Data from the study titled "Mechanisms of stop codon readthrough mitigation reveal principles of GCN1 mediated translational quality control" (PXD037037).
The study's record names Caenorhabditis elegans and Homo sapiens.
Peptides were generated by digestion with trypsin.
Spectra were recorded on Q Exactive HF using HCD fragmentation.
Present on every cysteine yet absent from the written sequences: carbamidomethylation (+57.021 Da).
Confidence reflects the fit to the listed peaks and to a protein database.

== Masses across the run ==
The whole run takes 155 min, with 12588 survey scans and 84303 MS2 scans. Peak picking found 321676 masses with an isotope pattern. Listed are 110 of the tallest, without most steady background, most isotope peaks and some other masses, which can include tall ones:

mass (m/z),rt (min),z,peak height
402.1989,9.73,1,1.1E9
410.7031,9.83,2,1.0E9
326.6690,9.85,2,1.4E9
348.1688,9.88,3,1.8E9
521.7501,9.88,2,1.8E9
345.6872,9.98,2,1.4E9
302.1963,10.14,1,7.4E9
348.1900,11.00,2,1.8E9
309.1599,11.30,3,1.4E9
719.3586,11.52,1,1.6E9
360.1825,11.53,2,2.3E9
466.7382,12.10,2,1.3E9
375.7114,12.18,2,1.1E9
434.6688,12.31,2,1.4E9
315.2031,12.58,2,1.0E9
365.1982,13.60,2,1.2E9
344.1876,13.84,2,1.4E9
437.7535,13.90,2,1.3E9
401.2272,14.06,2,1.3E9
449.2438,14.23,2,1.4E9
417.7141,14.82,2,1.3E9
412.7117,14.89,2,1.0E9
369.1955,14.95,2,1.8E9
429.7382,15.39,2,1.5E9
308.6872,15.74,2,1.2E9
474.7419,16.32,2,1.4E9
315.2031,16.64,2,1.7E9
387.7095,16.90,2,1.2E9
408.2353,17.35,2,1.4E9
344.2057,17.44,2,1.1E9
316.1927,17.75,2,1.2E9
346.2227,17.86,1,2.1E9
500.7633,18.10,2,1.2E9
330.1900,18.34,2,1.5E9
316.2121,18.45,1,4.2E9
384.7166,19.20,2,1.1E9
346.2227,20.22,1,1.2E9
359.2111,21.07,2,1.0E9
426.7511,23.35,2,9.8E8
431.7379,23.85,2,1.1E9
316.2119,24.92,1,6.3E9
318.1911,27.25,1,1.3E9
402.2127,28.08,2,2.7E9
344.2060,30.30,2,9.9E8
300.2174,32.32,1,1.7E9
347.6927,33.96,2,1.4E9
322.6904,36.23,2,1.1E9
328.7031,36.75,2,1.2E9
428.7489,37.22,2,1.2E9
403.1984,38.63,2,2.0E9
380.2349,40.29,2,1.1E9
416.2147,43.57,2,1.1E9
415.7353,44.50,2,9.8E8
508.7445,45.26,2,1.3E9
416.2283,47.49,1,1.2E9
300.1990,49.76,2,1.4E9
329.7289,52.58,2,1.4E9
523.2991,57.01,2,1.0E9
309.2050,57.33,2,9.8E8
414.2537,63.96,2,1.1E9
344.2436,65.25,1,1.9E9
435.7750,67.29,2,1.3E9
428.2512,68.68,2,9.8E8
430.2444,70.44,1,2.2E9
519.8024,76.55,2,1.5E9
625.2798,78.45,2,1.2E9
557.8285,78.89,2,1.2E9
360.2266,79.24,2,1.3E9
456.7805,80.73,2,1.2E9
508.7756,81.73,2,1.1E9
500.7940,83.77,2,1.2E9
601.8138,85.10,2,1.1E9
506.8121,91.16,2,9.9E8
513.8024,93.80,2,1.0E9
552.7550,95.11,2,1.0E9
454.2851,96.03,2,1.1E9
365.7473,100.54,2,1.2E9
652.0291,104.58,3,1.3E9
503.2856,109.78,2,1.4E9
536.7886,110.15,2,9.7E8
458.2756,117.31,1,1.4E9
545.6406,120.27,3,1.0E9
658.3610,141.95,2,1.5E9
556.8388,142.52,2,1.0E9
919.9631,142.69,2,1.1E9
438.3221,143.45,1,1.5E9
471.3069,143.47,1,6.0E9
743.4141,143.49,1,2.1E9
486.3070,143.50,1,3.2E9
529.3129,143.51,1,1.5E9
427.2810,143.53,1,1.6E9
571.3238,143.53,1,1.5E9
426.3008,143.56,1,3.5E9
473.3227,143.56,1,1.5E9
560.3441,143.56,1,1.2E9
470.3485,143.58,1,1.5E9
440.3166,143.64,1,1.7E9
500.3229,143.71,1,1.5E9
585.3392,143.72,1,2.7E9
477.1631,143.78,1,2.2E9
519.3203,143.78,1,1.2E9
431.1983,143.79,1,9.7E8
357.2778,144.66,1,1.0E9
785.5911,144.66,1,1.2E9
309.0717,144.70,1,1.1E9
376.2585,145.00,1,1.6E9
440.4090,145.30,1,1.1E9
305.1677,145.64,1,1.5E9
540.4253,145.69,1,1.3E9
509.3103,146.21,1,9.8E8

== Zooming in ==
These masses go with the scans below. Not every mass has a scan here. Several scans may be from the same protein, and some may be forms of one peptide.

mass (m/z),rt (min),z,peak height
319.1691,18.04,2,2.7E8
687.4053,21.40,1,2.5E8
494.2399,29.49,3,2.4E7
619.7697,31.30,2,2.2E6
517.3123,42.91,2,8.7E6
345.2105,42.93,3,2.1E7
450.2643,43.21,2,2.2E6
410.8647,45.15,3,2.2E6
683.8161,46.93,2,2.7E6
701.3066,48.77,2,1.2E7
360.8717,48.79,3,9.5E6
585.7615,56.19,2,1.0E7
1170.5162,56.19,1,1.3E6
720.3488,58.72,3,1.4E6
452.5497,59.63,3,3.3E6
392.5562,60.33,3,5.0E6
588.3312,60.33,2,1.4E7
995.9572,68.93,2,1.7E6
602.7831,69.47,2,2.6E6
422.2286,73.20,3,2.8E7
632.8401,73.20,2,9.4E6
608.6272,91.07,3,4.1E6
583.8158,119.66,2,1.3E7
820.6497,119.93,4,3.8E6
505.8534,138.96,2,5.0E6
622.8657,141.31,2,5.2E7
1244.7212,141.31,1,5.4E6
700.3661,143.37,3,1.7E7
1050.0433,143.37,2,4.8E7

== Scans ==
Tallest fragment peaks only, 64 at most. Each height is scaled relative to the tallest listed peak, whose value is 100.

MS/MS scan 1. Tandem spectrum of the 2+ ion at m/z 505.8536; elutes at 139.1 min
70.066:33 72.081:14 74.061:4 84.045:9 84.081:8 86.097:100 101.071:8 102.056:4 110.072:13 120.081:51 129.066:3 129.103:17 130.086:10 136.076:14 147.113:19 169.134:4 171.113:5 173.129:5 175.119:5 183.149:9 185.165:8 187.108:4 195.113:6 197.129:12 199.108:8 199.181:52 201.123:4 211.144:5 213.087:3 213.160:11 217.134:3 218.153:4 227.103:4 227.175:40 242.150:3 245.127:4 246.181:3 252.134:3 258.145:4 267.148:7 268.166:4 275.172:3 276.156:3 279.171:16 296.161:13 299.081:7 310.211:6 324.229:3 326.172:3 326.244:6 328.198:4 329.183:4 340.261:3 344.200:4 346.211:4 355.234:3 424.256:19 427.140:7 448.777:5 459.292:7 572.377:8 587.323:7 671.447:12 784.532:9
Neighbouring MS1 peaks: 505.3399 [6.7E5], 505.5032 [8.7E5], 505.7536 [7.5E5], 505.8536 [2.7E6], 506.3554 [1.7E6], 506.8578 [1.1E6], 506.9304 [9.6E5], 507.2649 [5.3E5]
Candidate sequences:
- LLIVILQAK (confidence 99%)
Source protein: Annexin (nex-3, Q27473)
Fragment matches: 72.081 is Imm-V, 84.045 is Imm-Q-17, 84.081 is Imm-K-17, 86.097 is Imm-L/I, 101.071 is Imm-Q, 129.103 is y1-18, 130.086 is y1-17, 147.113 is y1, 185.165 is internal IV-28, 199.181 is a2, 201.123 is y2-17, 213.160 is internal IV, 218.153 is y2, 227.175 is b2, 242.150 is internal LQ, 326.244 is internal LIV, 328.198 is y3-18, 329.183 is y3-17, 340.261 is b3, 346.211 is y3, 355.234 is internal ILQ, 459.292 is y4, 572.377 is y5, 671.447 is y6, 784.532 is y7

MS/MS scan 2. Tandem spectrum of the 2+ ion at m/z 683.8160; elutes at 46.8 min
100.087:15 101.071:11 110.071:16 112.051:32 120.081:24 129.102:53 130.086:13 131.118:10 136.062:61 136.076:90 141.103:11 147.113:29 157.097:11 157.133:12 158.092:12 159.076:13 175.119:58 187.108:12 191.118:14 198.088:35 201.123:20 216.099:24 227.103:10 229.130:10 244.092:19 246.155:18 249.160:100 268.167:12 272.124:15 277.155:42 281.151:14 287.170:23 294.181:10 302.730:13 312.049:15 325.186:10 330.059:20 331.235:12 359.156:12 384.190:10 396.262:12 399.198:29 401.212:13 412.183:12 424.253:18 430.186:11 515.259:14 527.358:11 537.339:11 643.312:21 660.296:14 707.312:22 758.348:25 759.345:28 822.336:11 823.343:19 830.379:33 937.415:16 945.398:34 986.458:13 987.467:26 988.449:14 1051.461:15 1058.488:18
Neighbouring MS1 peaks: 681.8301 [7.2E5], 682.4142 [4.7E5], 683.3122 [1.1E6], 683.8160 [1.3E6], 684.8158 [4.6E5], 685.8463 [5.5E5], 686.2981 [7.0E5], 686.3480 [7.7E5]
Candidate sequences: no reliable match

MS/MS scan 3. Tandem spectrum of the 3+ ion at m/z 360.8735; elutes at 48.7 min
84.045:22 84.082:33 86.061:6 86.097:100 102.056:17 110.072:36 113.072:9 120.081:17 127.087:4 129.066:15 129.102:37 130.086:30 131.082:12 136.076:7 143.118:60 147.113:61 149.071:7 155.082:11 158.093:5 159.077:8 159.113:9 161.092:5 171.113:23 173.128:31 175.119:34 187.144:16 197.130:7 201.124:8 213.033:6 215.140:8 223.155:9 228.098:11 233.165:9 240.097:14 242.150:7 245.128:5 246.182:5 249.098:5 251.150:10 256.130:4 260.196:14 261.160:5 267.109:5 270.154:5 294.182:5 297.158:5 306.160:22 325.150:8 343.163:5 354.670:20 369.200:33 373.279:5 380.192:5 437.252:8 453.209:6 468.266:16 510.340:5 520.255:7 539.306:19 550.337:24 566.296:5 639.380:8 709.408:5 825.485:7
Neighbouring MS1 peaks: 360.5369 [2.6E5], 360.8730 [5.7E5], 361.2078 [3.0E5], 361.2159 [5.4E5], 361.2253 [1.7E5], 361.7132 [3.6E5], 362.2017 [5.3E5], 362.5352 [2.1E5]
Candidate sequences:
- PGTSVEHILK (confidence 90%)
Fragment matches: 84.045 is Imm-E-18, 84.082 is Imm-K-17, 86.097 is Imm-L/I, 102.056 is Imm-E, 110.072 is Imm-H, 127.087 is a2, 129.102 is y1-18, 130.086 is y1-17, 147.113 is y1, 155.082 is b2, 187.144 is y3^2+, 256.130 is b3, 260.196 is y2, 325.150 is b4-18, 343.163 is b4, 354.670 is b7^2+, 373.279 is y3, 380.192 is internal EHI, 453.209 is internal SVEH, 510.340 is y4, 639.380 is y5, 825.485 is y7

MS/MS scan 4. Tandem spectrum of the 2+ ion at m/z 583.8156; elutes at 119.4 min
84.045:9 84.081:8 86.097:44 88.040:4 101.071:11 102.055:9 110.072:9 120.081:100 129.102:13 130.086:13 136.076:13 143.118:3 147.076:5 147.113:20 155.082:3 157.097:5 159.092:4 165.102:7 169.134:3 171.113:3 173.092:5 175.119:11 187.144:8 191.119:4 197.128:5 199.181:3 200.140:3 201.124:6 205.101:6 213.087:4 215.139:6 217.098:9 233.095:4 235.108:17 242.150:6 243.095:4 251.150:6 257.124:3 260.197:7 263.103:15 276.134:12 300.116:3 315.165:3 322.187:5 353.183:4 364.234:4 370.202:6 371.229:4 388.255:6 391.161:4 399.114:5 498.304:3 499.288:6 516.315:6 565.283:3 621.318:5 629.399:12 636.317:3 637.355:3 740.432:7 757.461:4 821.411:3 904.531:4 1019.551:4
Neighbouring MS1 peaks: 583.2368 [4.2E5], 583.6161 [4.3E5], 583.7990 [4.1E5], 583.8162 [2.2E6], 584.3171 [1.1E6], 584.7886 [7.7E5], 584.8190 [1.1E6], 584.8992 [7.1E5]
Candidate sequences:
- FDFQIQQLK (confidence 99%)
Source protein: Protein containing ALS2cr12 (ALS2CR12) signature (pals-14, G5ED04)
Fragment matches: 84.045 is Imm-Q-17, 84.081 is Imm-K-17, 86.097 is Imm-L/I, 88.040 is Imm-D, 101.071 is Imm-Q, 120.081 is Imm-F, 129.102 is y1-18, 130.086 is y1-17, 147.113 is y1, 235.108 is a2, 242.150 is internal QI, 257.124 is internal QQ, 260.197 is y2, 263.103 is b2, 276.134 is internal FQ, 371.229 is y3-17, 388.255 is y3, 391.161 is internal DFQ, 498.304 is y4-18, 499.288 is y4-17, 516.315 is y4, 629.399 is y5, 740.432 is y6-17, 757.461 is y6, 904.531 is y7, 1019.551 is y8

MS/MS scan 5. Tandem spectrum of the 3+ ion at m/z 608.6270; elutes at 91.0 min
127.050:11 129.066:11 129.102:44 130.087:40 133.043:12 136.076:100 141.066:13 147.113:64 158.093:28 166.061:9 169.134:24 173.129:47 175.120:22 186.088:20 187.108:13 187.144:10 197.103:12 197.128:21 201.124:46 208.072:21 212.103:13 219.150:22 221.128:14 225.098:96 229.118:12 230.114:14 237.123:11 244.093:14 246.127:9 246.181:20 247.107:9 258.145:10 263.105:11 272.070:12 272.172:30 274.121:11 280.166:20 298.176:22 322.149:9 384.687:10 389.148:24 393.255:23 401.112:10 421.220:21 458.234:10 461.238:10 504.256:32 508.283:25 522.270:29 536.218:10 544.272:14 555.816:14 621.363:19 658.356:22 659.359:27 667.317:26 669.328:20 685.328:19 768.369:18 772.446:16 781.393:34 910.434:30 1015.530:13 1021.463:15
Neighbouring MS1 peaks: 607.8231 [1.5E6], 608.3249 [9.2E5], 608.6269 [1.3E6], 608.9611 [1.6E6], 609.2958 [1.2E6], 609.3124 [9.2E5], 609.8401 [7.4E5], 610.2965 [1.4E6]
Candidate sequences:
- SHPVTYTQECLDFVK (confidence 99%)
Source protein: Transmembrane protein 53 (CELE_T24H10.4, Q22750)
Fragment matches: 129.102 is y1-18, 130.087 is y1-17, 133.043 is Imm-C(cam), 136.076 is Imm-Y, 147.113 is y1, 173.129 is internal VT-28, 197.103 is a2, 197.128 is y3^2+, 201.124 is internal VT, 212.103 is internal TQ-18, 225.098 is b2, 229.118 is internal LD, 230.114 is internal TQ, 246.127 is y4-17^2+, 246.181 is y2, 274.121 is internal CL, 280.166 is internal PVT-18, 298.176 is internal PVT, 322.149 is b3, 384.687 is b7-18^2+, 389.148 is internal CLD, 393.255 is y3, 421.220 is b4, 461.238 is internal PVTY, 504.256 is b5-18, 508.283 is y4, 522.270 is b5, 536.218 is internal CLDF, 621.363 is y5, 667.317 is b6-18, 685.328 is b6, 768.369 is b7-18, 781.393 is y6, 910.434 is y7, 1021.463 is y8-17

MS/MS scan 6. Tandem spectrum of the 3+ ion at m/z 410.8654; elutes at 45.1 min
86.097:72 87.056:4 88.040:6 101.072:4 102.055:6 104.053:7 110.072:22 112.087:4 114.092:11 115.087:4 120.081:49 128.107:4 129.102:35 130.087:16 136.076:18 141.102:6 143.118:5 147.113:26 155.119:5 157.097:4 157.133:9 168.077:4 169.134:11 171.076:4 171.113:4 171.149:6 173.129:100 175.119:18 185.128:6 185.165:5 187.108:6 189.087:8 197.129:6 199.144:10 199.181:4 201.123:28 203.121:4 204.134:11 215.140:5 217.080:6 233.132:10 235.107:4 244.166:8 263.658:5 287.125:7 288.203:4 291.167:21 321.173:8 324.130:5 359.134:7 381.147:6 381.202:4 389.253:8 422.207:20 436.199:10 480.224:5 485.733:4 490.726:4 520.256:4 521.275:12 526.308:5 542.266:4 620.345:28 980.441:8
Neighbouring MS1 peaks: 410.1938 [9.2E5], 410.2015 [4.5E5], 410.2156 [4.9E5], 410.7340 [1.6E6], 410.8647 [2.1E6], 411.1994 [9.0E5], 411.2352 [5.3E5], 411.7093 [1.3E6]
Candidate sequences:
- M[+15.9949]IVDDDHTRI (confidence 99%)
Source protein: Peptide transporter family 2 (pept-2, Q17758)
Fragment matches: 86.097 is Imm-L/I, 88.040 is Imm-D, 104.053 is Imm-M, 110.072 is Imm-H, 112.087 is Imm-R-17, 114.092 is y1-18, 197.129 is b2-64, 233.132 is a2, 263.658 is y4^2+, 288.203 is y2, 321.173 is y5^2+, 389.253 is y3, 436.199 is y7^2+, 485.733 is y8^2+, 526.308 is y4

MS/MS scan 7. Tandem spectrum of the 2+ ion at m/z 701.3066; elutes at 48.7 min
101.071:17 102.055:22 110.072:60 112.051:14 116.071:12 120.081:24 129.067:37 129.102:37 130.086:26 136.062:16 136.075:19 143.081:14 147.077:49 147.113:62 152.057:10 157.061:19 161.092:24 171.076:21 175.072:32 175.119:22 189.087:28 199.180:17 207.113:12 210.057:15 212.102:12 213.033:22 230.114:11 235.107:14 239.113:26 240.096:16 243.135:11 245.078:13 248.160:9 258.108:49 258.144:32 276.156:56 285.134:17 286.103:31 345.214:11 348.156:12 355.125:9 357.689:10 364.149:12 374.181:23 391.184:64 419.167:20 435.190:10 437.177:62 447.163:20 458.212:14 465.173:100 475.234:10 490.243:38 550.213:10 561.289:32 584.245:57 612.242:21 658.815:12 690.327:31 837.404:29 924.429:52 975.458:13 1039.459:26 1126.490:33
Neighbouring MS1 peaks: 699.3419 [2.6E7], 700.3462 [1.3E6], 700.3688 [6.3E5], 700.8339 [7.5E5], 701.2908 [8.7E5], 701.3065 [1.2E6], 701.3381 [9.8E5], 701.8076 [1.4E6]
Candidate sequences:
- SSTSDSFEAVDEK (confidence 99%)
Source protein: Uncharacterized protein (CELE_R07E5.7, Q21821)
Fragment matches: 102.055 is Imm-E, 120.081 is Imm-F, 129.102 is y1-18, 130.086 is y1-17, 147.077 is a2, 147.113 is y1, 157.061 is b2-18, 175.072 is b2, 258.108 is b3-18, 258.144 is y2-18, 276.156 is y2, 348.156 is internal FEA, 364.149 is internal SFE, 391.184 is y3, 435.190 is internal SFEA, 561.289 is y5, 690.327 is y6, 837.404 is y7, 924.429 is y8, 1039.459 is y9, 1126.490 is y10

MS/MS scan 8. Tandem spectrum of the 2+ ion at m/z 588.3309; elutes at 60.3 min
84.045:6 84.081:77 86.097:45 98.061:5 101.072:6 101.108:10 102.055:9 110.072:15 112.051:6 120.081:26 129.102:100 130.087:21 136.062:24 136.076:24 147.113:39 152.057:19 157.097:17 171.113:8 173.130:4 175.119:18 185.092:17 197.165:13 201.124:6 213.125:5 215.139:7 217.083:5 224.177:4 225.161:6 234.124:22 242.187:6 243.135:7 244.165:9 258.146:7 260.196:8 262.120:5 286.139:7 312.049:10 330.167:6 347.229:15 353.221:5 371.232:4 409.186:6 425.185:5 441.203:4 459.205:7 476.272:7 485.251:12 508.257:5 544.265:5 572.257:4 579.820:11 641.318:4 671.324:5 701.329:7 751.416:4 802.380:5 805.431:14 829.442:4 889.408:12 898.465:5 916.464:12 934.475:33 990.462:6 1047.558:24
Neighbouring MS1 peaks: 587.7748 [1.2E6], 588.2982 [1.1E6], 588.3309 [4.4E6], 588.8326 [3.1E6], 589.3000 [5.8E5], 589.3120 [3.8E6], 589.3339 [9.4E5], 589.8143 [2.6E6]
Candidate sequences:
- KLESELESIK (confidence 99%)
Source protein: Protein containing ALS2cr12 (ALS2CR12) signature (pals-14, G5ED04)
Fragment matches: 84.045 is Imm-E-18, 84.081 is Imm-K-17, 86.097 is Imm-L/I, 101.108 is a1, 102.055 is Imm-E, 129.102 is y1-18, 130.087 is y1-17, 147.113 is y1, 224.177 is b2-18, 225.161 is b2-17, 242.187 is b2, 260.196 is y2, 330.167 is internal LES, 347.229 is y3, 353.221 is b3-18, 371.232 is b3, 476.272 is y4, 579.820 is precursor-17^2+, 805.431 is y7, 916.464 is b8, 934.475 is y8, 1047.558 is y9

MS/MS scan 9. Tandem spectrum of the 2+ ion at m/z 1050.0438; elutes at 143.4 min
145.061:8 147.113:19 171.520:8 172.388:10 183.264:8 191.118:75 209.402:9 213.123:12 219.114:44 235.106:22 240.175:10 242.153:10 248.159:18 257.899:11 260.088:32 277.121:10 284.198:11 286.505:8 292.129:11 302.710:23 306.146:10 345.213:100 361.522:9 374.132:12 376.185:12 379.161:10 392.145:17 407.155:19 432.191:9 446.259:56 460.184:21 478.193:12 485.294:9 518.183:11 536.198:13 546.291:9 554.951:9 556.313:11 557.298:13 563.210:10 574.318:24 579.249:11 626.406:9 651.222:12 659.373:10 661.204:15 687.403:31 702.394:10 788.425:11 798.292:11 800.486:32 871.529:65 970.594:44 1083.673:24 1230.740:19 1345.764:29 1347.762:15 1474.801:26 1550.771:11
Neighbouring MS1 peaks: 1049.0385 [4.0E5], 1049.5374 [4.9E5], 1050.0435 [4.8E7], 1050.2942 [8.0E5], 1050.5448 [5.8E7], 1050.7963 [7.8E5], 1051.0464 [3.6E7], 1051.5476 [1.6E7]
Candidate sequences:
- AFSGDFEDFLVALLQTPTK (confidence 99%)
Source protein: Annexin (nex-3, Q27473)
Fragment matches: 145.061 is internal SG, 147.113 is y1, 191.118 is a2, 219.114 is b2, 235.106 is internal FS, 248.159 is y2, 260.088 is internal SGD, 284.198 is internal LVA, 292.129 is internal FSG, 306.146 is b3, 345.213 is y3, 374.132 is internal DFE-18, 376.185 is internal DFL, 392.145 is internal DFE, 407.155 is internal FSGD, 446.259 is y4, 460.184 is b5-18, 478.193 is b5, 556.313 is y5-18, 557.298 is y5-17, 574.318 is y5, 687.403 is y6, 800.486 is y7, 871.529 is y8, 970.594 is y9, 1083.673 is y10, 1230.740 is y11, 1345.764 is y12, 1474.801 is y13

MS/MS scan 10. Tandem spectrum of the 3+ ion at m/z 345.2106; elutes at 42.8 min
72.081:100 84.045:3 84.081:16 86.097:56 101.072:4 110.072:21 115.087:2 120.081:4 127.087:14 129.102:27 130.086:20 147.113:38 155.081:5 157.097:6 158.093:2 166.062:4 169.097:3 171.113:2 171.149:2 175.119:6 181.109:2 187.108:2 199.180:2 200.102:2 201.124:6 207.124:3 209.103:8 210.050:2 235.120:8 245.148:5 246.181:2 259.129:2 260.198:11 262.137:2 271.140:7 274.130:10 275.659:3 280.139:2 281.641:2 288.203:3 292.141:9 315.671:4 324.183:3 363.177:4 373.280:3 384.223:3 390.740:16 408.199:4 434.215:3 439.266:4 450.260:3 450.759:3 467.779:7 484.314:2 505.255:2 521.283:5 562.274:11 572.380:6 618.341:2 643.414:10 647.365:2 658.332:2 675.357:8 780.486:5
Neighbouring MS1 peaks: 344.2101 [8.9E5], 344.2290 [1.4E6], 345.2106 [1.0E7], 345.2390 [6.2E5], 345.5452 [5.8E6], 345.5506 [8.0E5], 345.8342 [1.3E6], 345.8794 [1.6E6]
Candidate sequences:
- VGPHAAQILK (confidence 99%)
Source protein: Annexin (nex-3, Q27473)
Fragment matches: 72.081 is Imm-V, 84.045 is Imm-Q-17, 84.081 is Imm-K-17, 86.097 is Imm-L/I, 101.072 is Imm-Q, 110.072 is Imm-H, 127.087 is internal GP-28, 129.102 is a2, 130.086 is y1-17, 147.113 is y1, 155.081 is internal GP, 157.097 is b2, 181.109 is internal HA-28, 200.102 is internal AQ, 207.124 is internal PH-28, 209.103 is internal HA, 235.120 is internal PH, 260.198 is y2, 271.140 is internal AAQ, 280.139 is internal HAA, 292.141 is internal GPH, 363.177 is internal GPHA, 373.280 is y3, 384.223 is internal AAQI, 390.740 is y7^2+, 408.199 is internal HAAQ, 439.266 is y8^2+, 467.779 is y9^2+, 484.314 is y4-17, 505.255 is internal PHAAQ, 572.380 is y5, 643.414 is y6

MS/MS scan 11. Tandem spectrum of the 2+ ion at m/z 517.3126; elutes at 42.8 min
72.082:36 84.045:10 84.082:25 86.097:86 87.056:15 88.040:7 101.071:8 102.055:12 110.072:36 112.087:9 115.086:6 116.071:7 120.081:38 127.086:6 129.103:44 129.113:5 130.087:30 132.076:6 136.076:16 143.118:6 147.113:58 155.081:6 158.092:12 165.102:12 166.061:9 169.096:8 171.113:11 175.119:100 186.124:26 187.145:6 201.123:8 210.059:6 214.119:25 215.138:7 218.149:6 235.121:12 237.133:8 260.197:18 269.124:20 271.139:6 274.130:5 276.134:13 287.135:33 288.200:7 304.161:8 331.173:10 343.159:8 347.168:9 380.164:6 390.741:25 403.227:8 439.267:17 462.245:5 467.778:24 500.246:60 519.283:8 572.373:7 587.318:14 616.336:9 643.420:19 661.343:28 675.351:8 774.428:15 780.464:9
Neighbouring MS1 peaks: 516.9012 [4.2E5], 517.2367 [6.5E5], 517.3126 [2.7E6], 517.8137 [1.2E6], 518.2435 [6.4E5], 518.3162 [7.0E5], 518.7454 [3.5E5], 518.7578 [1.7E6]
The same neutral mass as scan 10, at another charge and at about the same time. The peaks in common include scan 10's y1, y2, y5, y6, y7^2+, y8^2+ and y9^2+.
Candidate sequences:
- VGPHAAQILK (confidence 99%)
Source protein: Annexin (nex-3, Q27473)
Fragment matches: 72.082 is Imm-V, 84.045 is Imm-Q-17, 84.082 is Imm-K-17, 86.097 is Imm-L/I, 101.071 is Imm-Q, 110.072 is Imm-H, 127.086 is internal GP-28, 129.103 is a2, 130.087 is y1-17, 147.113 is y1, 155.081 is internal GP, 235.121 is internal PH, 260.197 is y2, 271.139 is internal AAQ, 331.173 is b7^2+, 390.741 is y7^2+, 439.267 is y8^2+, 462.245 is b5, 467.778 is y9^2+, 572.373 is y5, 643.420 is y6, 661.343 is b7, 774.428 is b8

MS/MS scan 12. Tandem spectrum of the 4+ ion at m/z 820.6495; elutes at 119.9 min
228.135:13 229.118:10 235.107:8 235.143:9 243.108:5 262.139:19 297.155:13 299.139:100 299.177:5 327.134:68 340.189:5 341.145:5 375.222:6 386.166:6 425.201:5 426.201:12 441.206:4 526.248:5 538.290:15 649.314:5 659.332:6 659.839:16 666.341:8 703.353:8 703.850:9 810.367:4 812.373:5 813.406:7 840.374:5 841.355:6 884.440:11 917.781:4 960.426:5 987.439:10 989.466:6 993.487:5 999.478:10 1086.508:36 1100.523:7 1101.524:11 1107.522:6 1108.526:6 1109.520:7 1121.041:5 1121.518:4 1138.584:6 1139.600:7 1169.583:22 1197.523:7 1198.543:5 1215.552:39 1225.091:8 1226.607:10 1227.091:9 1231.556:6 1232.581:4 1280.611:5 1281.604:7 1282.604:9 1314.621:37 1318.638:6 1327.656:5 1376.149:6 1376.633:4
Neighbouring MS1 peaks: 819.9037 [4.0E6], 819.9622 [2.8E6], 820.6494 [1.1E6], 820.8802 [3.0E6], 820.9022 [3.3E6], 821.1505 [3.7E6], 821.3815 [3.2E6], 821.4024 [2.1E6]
Candidate sequences: no reliable match
A peptide near this m/z would explain some peaks: YYVESDAFQYIDK (2+), giving 262.139 is y2, 327.134 is b2, 375.222 is y3, 426.201 is b3, 538.290 is y4, 666.341 is y5, 999.478 is y8, 1086.508 is y9, 1215.552 is y10, 1314.621 is y11

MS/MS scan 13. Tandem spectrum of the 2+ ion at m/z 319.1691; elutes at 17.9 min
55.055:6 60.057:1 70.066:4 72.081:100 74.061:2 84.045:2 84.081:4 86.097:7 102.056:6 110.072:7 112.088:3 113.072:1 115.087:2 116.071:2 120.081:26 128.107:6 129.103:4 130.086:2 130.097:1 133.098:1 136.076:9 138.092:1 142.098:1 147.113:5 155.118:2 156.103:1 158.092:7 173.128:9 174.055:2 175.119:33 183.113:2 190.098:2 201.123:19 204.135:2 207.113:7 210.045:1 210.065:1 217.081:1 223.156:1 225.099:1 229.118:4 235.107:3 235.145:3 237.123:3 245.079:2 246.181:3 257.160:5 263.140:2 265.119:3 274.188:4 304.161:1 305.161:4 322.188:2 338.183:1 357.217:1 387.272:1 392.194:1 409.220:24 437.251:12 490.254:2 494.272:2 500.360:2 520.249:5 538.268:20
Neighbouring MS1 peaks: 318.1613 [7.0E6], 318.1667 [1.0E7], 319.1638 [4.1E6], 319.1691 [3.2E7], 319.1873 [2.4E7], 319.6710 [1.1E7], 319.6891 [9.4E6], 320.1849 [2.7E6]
Candidate sequences: no reliable match

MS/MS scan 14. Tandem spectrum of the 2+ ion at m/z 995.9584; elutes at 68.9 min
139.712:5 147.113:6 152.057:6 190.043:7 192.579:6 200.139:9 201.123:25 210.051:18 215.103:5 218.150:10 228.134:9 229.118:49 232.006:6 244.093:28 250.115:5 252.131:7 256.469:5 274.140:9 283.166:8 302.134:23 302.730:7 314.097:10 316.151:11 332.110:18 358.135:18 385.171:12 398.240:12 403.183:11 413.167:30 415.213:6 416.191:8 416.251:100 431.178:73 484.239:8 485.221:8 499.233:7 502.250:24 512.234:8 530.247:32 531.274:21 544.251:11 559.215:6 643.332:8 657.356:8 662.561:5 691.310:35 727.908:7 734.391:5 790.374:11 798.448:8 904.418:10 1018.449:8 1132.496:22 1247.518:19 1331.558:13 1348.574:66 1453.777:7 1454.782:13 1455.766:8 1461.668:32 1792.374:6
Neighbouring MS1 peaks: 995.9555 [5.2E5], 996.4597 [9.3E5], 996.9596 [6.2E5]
Candidate sequences:
- VESDVITDNNNVCDPTAK (confidence 99%)
Source protein: Peptide transporter family 2 (pept-2, Q17758)
Fragment matches: 147.113 is y1, 200.139 is y2-18, 201.123 is a2, 215.103 is internal DV, 218.150 is y2, 229.118 is b2, 302.134 is internal SDV, 314.097 is internal ESD-18, 316.151 is b3, 332.110 is internal ESD, 385.171 is internal DPTA, 398.240 is y4-18, 403.183 is a4, 413.167 is b4-18, 416.251 is y4, 431.178 is b4, 502.250 is a5, 512.234 is b5-18, 530.247 is b5, 531.274 is y5, 643.332 is b6, 691.310 is y6, 790.374 is y7, 904.418 is y8, 1018.449 is y9, 1132.496 is y10, 1247.518 is y11, 1331.558 is y12-17, 1348.574 is y12, 1461.668 is y13

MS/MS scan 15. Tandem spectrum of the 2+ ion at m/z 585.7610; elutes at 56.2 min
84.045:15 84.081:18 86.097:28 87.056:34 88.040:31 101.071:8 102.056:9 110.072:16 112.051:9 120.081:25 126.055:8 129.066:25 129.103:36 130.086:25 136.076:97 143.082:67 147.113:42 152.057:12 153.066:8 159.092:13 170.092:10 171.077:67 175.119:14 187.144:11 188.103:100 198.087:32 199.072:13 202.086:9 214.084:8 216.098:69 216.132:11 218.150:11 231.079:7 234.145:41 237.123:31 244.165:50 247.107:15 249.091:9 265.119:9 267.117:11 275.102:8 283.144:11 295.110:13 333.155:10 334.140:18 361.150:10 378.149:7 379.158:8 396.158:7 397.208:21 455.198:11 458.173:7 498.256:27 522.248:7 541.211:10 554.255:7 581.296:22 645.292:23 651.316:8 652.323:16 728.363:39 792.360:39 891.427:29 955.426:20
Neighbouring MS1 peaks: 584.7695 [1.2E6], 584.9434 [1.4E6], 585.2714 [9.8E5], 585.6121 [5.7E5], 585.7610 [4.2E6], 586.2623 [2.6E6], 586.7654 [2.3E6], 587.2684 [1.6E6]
Candidate sequences:
- NTYFM[+15.9949]TYSK (confidence 99%)
Source protein: Annexin (nex-3, Q27473)
Fragment matches: 84.081 is Imm-K-17, 87.056 is a1, 120.081 is Imm-F, 129.103 is y1-18, 130.086 is y1-17, 136.076 is Imm-Y, 147.113 is y1, 188.103 is a2, 198.087 is b2-18, 199.072 is b2-17, 216.098 is b2, 216.132 is y2-18, 231.079 is internal M[+15.9949]T-18, 234.145 is y2, 237.123 is internal TY-28, 247.107 is internal TY-18, 249.091 is internal M[+15.9949]T, 265.119 is internal TY, 267.117 is internal FM[+15.9949]-28, 295.110 is internal FM[+15.9949], 361.150 is b3-18, 378.149 is internal FM[+15.9949]T-18, 379.158 is b3, 396.158 is internal FM[+15.9949]T, 397.208 is y3, 458.173 is internal YFM[+15.9949], 498.256 is y4, 581.296 is y5-64, 645.292 is y5, 728.363 is y6-64, 792.360 is y6, 891.427 is y7-64, 955.426 is y7

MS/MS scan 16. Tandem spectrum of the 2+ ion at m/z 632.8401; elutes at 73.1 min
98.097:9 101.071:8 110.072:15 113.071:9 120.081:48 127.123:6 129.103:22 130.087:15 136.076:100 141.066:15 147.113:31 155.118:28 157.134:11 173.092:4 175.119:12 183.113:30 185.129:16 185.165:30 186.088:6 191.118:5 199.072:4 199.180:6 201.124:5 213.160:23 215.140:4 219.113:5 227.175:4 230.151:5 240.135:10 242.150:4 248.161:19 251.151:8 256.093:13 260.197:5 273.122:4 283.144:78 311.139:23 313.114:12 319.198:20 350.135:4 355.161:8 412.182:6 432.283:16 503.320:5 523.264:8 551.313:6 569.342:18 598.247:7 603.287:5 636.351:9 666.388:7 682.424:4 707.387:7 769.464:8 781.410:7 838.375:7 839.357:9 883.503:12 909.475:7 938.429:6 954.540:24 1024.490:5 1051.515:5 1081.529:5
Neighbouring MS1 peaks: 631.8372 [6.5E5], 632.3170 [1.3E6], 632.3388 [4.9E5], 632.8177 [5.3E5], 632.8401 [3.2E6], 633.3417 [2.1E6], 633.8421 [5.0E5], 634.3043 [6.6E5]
Candidate sequences:
- YFANSIHLATK (confidence 99%)
Source protein: Annexin (nex-3, Q27473)
Fragment matches: 110.072 is Imm-H, 120.081 is Imm-F, 129.103 is y1-18, 130.087 is y1-17, 136.076 is Imm-Y, 147.113 is y1, 157.134 is internal LA-28, 173.092 is internal AT, 183.113 is internal SI-18, 185.129 is internal LA, 186.088 is internal AN, 191.118 is internal FA-28, 201.124 is internal SI, 219.113 is internal FA, 230.151 is y2-18, 248.161 is y2, 251.151 is internal IH, 273.122 is internal ANS, 283.144 is a2, 311.139 is b2, 319.198 is y3, 432.283 is y4, 551.313 is y10^2+, 569.342 is y5, 682.424 is y6, 769.464 is y7, 883.503 is y8, 954.540 is y9

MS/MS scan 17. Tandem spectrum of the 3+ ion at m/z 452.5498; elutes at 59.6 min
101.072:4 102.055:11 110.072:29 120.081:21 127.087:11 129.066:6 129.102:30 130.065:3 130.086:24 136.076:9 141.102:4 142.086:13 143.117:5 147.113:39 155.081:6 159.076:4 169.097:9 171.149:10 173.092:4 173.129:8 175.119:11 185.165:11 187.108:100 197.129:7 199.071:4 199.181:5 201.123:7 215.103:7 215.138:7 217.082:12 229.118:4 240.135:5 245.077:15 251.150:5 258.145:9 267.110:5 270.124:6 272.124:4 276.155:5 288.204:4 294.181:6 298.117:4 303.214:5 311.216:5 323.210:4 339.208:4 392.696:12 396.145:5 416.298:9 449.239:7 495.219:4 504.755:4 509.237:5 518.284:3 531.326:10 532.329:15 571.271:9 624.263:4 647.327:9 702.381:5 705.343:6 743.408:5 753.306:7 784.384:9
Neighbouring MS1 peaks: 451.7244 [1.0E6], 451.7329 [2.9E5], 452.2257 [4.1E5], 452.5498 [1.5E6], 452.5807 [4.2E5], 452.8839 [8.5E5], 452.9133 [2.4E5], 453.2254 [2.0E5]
Candidate sequences:
- DVDELHEEIEK (confidence 99%)
Source protein: TPR_MLP1_2 domain-containing protein (CELE_Y39G10AR.11, Q95XR6)
Fragment matches: 102.055 is Imm-E, 110.072 is Imm-H, 129.102 is y1-18, 130.086 is y1-17, 147.113 is y1, 187.108 is a2, 215.103 is b2, 217.082 is internal DE-28, 245.077 is internal DE, 251.150 is internal LH, 258.145 is y2-18, 267.110 is internal HE, 276.155 is y2, 392.696 is y6^2+, 449.239 is y7^2+, 495.219 is internal DELH, 504.755 is y8-18^2+, 509.237 is internal ELHE, 518.284 is y4, 571.271 is y9^2+, 647.327 is y5, 784.384 is y6

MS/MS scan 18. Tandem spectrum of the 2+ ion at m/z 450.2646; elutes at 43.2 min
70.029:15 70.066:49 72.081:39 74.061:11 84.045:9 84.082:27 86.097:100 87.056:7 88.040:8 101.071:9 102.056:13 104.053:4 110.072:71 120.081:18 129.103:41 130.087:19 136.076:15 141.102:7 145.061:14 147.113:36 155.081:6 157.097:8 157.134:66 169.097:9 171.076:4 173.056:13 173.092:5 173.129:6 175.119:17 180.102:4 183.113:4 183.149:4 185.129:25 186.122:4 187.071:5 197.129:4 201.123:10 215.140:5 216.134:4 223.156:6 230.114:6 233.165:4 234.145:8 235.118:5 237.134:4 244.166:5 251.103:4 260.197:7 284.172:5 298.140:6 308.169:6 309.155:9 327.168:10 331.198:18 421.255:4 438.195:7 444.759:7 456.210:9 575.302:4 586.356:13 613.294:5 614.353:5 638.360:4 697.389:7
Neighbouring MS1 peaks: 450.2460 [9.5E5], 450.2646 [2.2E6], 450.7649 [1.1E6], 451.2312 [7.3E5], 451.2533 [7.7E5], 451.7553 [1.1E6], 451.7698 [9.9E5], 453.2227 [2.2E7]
Candidate sequences:
- AIEPTQIK (confidence 90%)
Source protein: ubiquitinyl hydrolase 1 (CELE_F07A11.4, Q19132)
Fragment matches: 70.066 is Imm-P, 74.061 is Imm-T, 84.045 is Imm-E-18, 84.082 is Imm-K-17, 86.097 is Imm-L/I, 101.071 is Imm-Q, 102.056 is Imm-E, 129.103 is y1-18, 130.087 is y1-17, 147.113 is y1, 157.134 is a2, 185.129 is b2, 260.197 is y2, 309.155 is internal PTQ-18, 327.168 is internal PTQ, 456.210 is internal EPTQ, 586.356 is y5, 697.389 is y6-18

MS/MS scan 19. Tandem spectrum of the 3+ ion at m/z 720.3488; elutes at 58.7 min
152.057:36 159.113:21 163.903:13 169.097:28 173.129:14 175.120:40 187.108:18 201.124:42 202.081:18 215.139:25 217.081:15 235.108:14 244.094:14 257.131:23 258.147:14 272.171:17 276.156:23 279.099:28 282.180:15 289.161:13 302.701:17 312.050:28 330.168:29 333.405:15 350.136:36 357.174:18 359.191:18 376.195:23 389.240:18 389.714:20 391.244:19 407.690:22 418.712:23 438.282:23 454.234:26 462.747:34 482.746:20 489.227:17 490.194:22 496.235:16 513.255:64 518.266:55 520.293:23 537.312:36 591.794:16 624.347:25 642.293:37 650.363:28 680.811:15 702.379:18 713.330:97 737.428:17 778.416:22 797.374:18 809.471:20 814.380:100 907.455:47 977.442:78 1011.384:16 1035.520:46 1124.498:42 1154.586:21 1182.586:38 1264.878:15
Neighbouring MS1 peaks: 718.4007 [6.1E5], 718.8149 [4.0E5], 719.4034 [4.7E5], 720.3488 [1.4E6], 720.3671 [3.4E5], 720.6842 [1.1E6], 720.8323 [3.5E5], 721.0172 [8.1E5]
Candidate sequences:
- APIRPDQEQFYTAEHSNR (confidence 99%)
Source protein: Uncharacterized protein (CELE_R07E5.7, Q21821)
Fragment matches: 169.097 is b2, 175.120 is y1, 202.081 is internal SN, 244.094 is internal DQ, 257.131 is y4^2+, 282.180 is b3, 289.161 is y2, 357.174 is y6^2+, 376.195 is y3, 389.714 is b7^2+, 407.690 is y7^2+, 438.282 is b4, 454.234 is b8^2+, 489.227 is y8^2+, 496.235 is y4-17, 513.255 is y4, 518.266 is b9^2+, 591.794 is b10^2+, 642.293 is y5, 650.363 is b6, 713.330 is y6, 778.416 is b7, 814.380 is y7, 907.455 is b8, 977.442 is y8, 1035.520 is b9, 1124.498 is y9, 1154.586 is a10, 1182.586 is b10

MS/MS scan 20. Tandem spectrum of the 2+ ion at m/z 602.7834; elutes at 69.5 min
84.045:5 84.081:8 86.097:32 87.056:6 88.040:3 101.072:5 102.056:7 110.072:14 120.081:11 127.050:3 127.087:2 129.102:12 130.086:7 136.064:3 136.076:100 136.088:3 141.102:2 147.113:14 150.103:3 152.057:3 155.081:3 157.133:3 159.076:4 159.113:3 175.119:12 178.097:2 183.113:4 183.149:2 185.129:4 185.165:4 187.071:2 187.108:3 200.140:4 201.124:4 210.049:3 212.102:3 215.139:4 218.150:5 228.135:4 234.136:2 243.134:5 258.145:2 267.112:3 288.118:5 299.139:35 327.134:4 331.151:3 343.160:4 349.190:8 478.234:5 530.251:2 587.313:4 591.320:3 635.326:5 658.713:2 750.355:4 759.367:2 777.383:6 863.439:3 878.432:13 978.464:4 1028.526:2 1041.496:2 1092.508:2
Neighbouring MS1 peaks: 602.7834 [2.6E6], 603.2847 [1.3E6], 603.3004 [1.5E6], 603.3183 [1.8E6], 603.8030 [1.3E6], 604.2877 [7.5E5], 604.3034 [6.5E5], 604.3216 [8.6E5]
Candidate sequences:
- YYTGEIEMAK (confidence 99%)
Source protein: Protein containing ALS2cr12 (ALS2CR12) signature (pals-14, G5ED04)
Fragment matches: 84.045 is Imm-E-18, 84.081 is Imm-K-17, 86.097 is Imm-L/I, 102.056 is Imm-E, 129.102 is y1-18, 130.086 is y1-17, 136.076 is Imm-Y, 147.113 is y1, 159.076 is internal TG, 187.071 is internal GE, 200.140 is y2-18, 201.124 is y2-17, 215.139 is internal EI-28, 218.150 is y2, 243.134 is internal EI, 288.118 is internal TGE, 299.139 is a2, 327.134 is b2, 349.190 is y3, 478.234 is y4, 591.320 is y5, 759.367 is y7-18, 777.383 is y7, 878.432 is y8, 1041.496 is y9
Probable co-eluting peptide: INDIDQFANR (2+), giving 175.119 is y1, 228.135 is b2, 343.160 is b3, 635.326 is y5, 750.355 is y6, 863.439 is y7, 978.464 is y8, 1092.508 is y9

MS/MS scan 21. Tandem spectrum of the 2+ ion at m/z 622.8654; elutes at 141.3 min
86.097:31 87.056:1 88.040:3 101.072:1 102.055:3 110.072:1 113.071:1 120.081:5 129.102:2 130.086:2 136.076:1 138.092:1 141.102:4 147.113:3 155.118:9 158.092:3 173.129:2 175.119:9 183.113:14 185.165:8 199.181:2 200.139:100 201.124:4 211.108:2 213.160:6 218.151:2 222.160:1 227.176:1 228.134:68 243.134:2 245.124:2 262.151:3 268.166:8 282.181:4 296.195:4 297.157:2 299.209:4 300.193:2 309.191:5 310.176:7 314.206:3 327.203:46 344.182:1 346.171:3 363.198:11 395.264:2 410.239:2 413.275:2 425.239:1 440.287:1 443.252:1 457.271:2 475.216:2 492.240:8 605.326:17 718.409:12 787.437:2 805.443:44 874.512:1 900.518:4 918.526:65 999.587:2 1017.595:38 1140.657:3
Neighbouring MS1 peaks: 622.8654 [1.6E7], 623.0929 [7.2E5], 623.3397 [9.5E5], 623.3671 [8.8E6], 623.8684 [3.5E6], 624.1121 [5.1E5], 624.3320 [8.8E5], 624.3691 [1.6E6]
Candidate sequences:
- NLVLSLIETSR (confidence 99%)
Source protein: Annexin (nex-3, Q27473)
Fragment matches: 86.097 is Imm-L/I, 87.056 is a1, 102.055 is Imm-E, 158.092 is y1-17, 173.129 is internal LS-28, 175.119 is y1, 183.113 is internal LS-18, 185.165 is internal LV-28, 199.181 is internal LI-28, 200.139 is a2, 201.124 is internal LS, 211.108 is b2-17, 213.160 is internal LV, 227.176 is internal LI, 228.134 is b2, 243.134 is internal IE, 245.124 is y2-17, 262.151 is y2, 282.181 is internal VLS-18, 296.195 is internal LSL-18, 299.209 is a3, 300.193 is internal VLS, 309.191 is b3-18, 310.176 is b3-17, 314.206 is internal LSL, 327.203 is b3, 344.182 is internal IET, 346.171 is y3-17, 363.198 is y3, 413.275 is internal LVLS, 440.287 is b4, 443.252 is internal SLIE, 475.216 is y4-17, 492.240 is y4, 605.326 is y5, 718.409 is y6, 787.437 is y7-18, 805.443 is y7, 900.518 is y8-18, 918.526 is y8, 999.587 is y9-18, 1017.595 is y9

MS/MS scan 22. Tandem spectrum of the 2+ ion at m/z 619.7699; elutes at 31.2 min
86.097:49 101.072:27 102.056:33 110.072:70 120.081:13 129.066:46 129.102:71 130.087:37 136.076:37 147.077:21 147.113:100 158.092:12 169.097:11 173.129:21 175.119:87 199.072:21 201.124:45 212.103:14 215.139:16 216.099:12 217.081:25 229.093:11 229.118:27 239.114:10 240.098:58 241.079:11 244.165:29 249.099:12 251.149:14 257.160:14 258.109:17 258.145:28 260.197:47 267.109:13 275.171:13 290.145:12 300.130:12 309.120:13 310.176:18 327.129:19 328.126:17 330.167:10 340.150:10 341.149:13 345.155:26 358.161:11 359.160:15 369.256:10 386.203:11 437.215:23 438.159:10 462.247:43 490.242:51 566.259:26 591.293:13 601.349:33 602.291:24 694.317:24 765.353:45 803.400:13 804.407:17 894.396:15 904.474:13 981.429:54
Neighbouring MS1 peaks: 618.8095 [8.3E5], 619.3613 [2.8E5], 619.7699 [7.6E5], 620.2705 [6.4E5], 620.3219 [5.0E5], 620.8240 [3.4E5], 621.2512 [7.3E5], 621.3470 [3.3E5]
Candidate sequences:
- EQSEAQEFDR (confidence 99%)
Source protein: TPR_MLP1_2 domain-containing protein (CELE_Y39G10AR.11, Q95XR6)
Fragment matches: 101.072 is Imm-Q, 102.056 is a1, 120.081 is Imm-F, 158.092 is y1-17, 175.119 is y1, 240.098 is b2-18, 241.079 is b2-17, 258.109 is b2, 290.145 is y2, 327.129 is b3-18, 437.215 is y3, 566.259 is y4, 694.317 is y5, 765.353 is y6, 894.396 is y7, 981.429 is y8

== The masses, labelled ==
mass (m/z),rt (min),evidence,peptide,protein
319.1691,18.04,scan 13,not assigned,-
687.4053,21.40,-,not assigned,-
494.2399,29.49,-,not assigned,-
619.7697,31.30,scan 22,EQSEAQEFDR,TPR_MLP1_2 domain-containing protein (Q95XR6)
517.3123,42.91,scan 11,VGPHAAQILK,nex-3
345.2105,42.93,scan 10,VGPHAAQILK,nex-3
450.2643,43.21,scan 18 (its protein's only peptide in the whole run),AIEPTQIK,ubiquitinyl hydrolase 1 (Q19132) (rests on one peptide)
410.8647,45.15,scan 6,M[+15.9949]IVDDDHTRI,pept-2
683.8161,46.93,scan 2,not assigned,-
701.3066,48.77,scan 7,SSTSDSFEAVDEK,Uncharacterized protein (Q21821)
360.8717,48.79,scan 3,PGTSVEHILK,-
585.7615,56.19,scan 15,NTYFM[+15.9949]TYSK,nex-3
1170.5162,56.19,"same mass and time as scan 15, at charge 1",NTYFM[+15.9949]TYSK,nex-3
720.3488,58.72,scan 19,APIRPDQEQFYTAEHSNR,Uncharacterized protein (Q21821)
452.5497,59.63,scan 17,DVDELHEEIEK,TPR_MLP1_2 domain-containing protein (Q95XR6)
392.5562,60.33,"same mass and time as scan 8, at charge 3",KLESELESIK,pals-14
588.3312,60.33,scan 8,KLESELESIK,pals-14
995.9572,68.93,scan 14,VESDVITDNNNVCDPTAK,pept-2
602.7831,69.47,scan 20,YYTGEIEMAK,pals-14
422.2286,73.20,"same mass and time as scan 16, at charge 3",YFANSIHLATK,nex-3
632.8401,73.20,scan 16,YFANSIHLATK,nex-3
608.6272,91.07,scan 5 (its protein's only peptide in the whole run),SHPVTYTQECLDFVK,Transmembrane protein 53 (Q22750) (rests on one peptide)
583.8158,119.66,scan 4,FDFQIQQLK,pals-14
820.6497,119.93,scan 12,not assigned,-
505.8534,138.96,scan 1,LLIVILQAK,nex-3
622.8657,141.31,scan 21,NLVLSLIETSR,nex-3
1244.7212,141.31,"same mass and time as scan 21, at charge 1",NLVLSLIETSR,nex-3
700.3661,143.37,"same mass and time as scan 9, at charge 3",AFSGDFEDFLVALLQTPTK,nex-3
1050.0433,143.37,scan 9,AFSGDFEDFLVALLQTPTK,nex-3

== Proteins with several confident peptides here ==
- Scans 1, 9, 10, 11, 15, 16 and 21: 6 peptides of Annexin (nex-3, Q27473). These scans cover residues 67-85, 122-130, 147-155, 167-176, 230-240 and 245-255 of its 317 residues.
- Scans 4, 8 and 20: 3 peptides of Protein containing ALS2cr12 (ALS2CR12) signature (pals-14, G5ED04). These scans cover residues 92-101, 238-247 and 250-258 of its 355 residues.
- Scans 6 and 14: 2 peptides of Peptide transporter family 2 (pept-2, Q17758). These scans cover residues 555-572 and 776-785 of its 785 residues.
- Scans 7 and 19: 2 peptides of Uncharacterized protein (CELE_R07E5.7, Q21821). These scans cover residues 21-33 and 94-111 of its 191 residues.
- Scans 17 and 22: 2 peptides of TPR_MLP1_2 domain-containing protein (CELE_Y39G10AR.11, Q95XR6). These scans cover residues 104-114 and 690-699 of its 788 residues.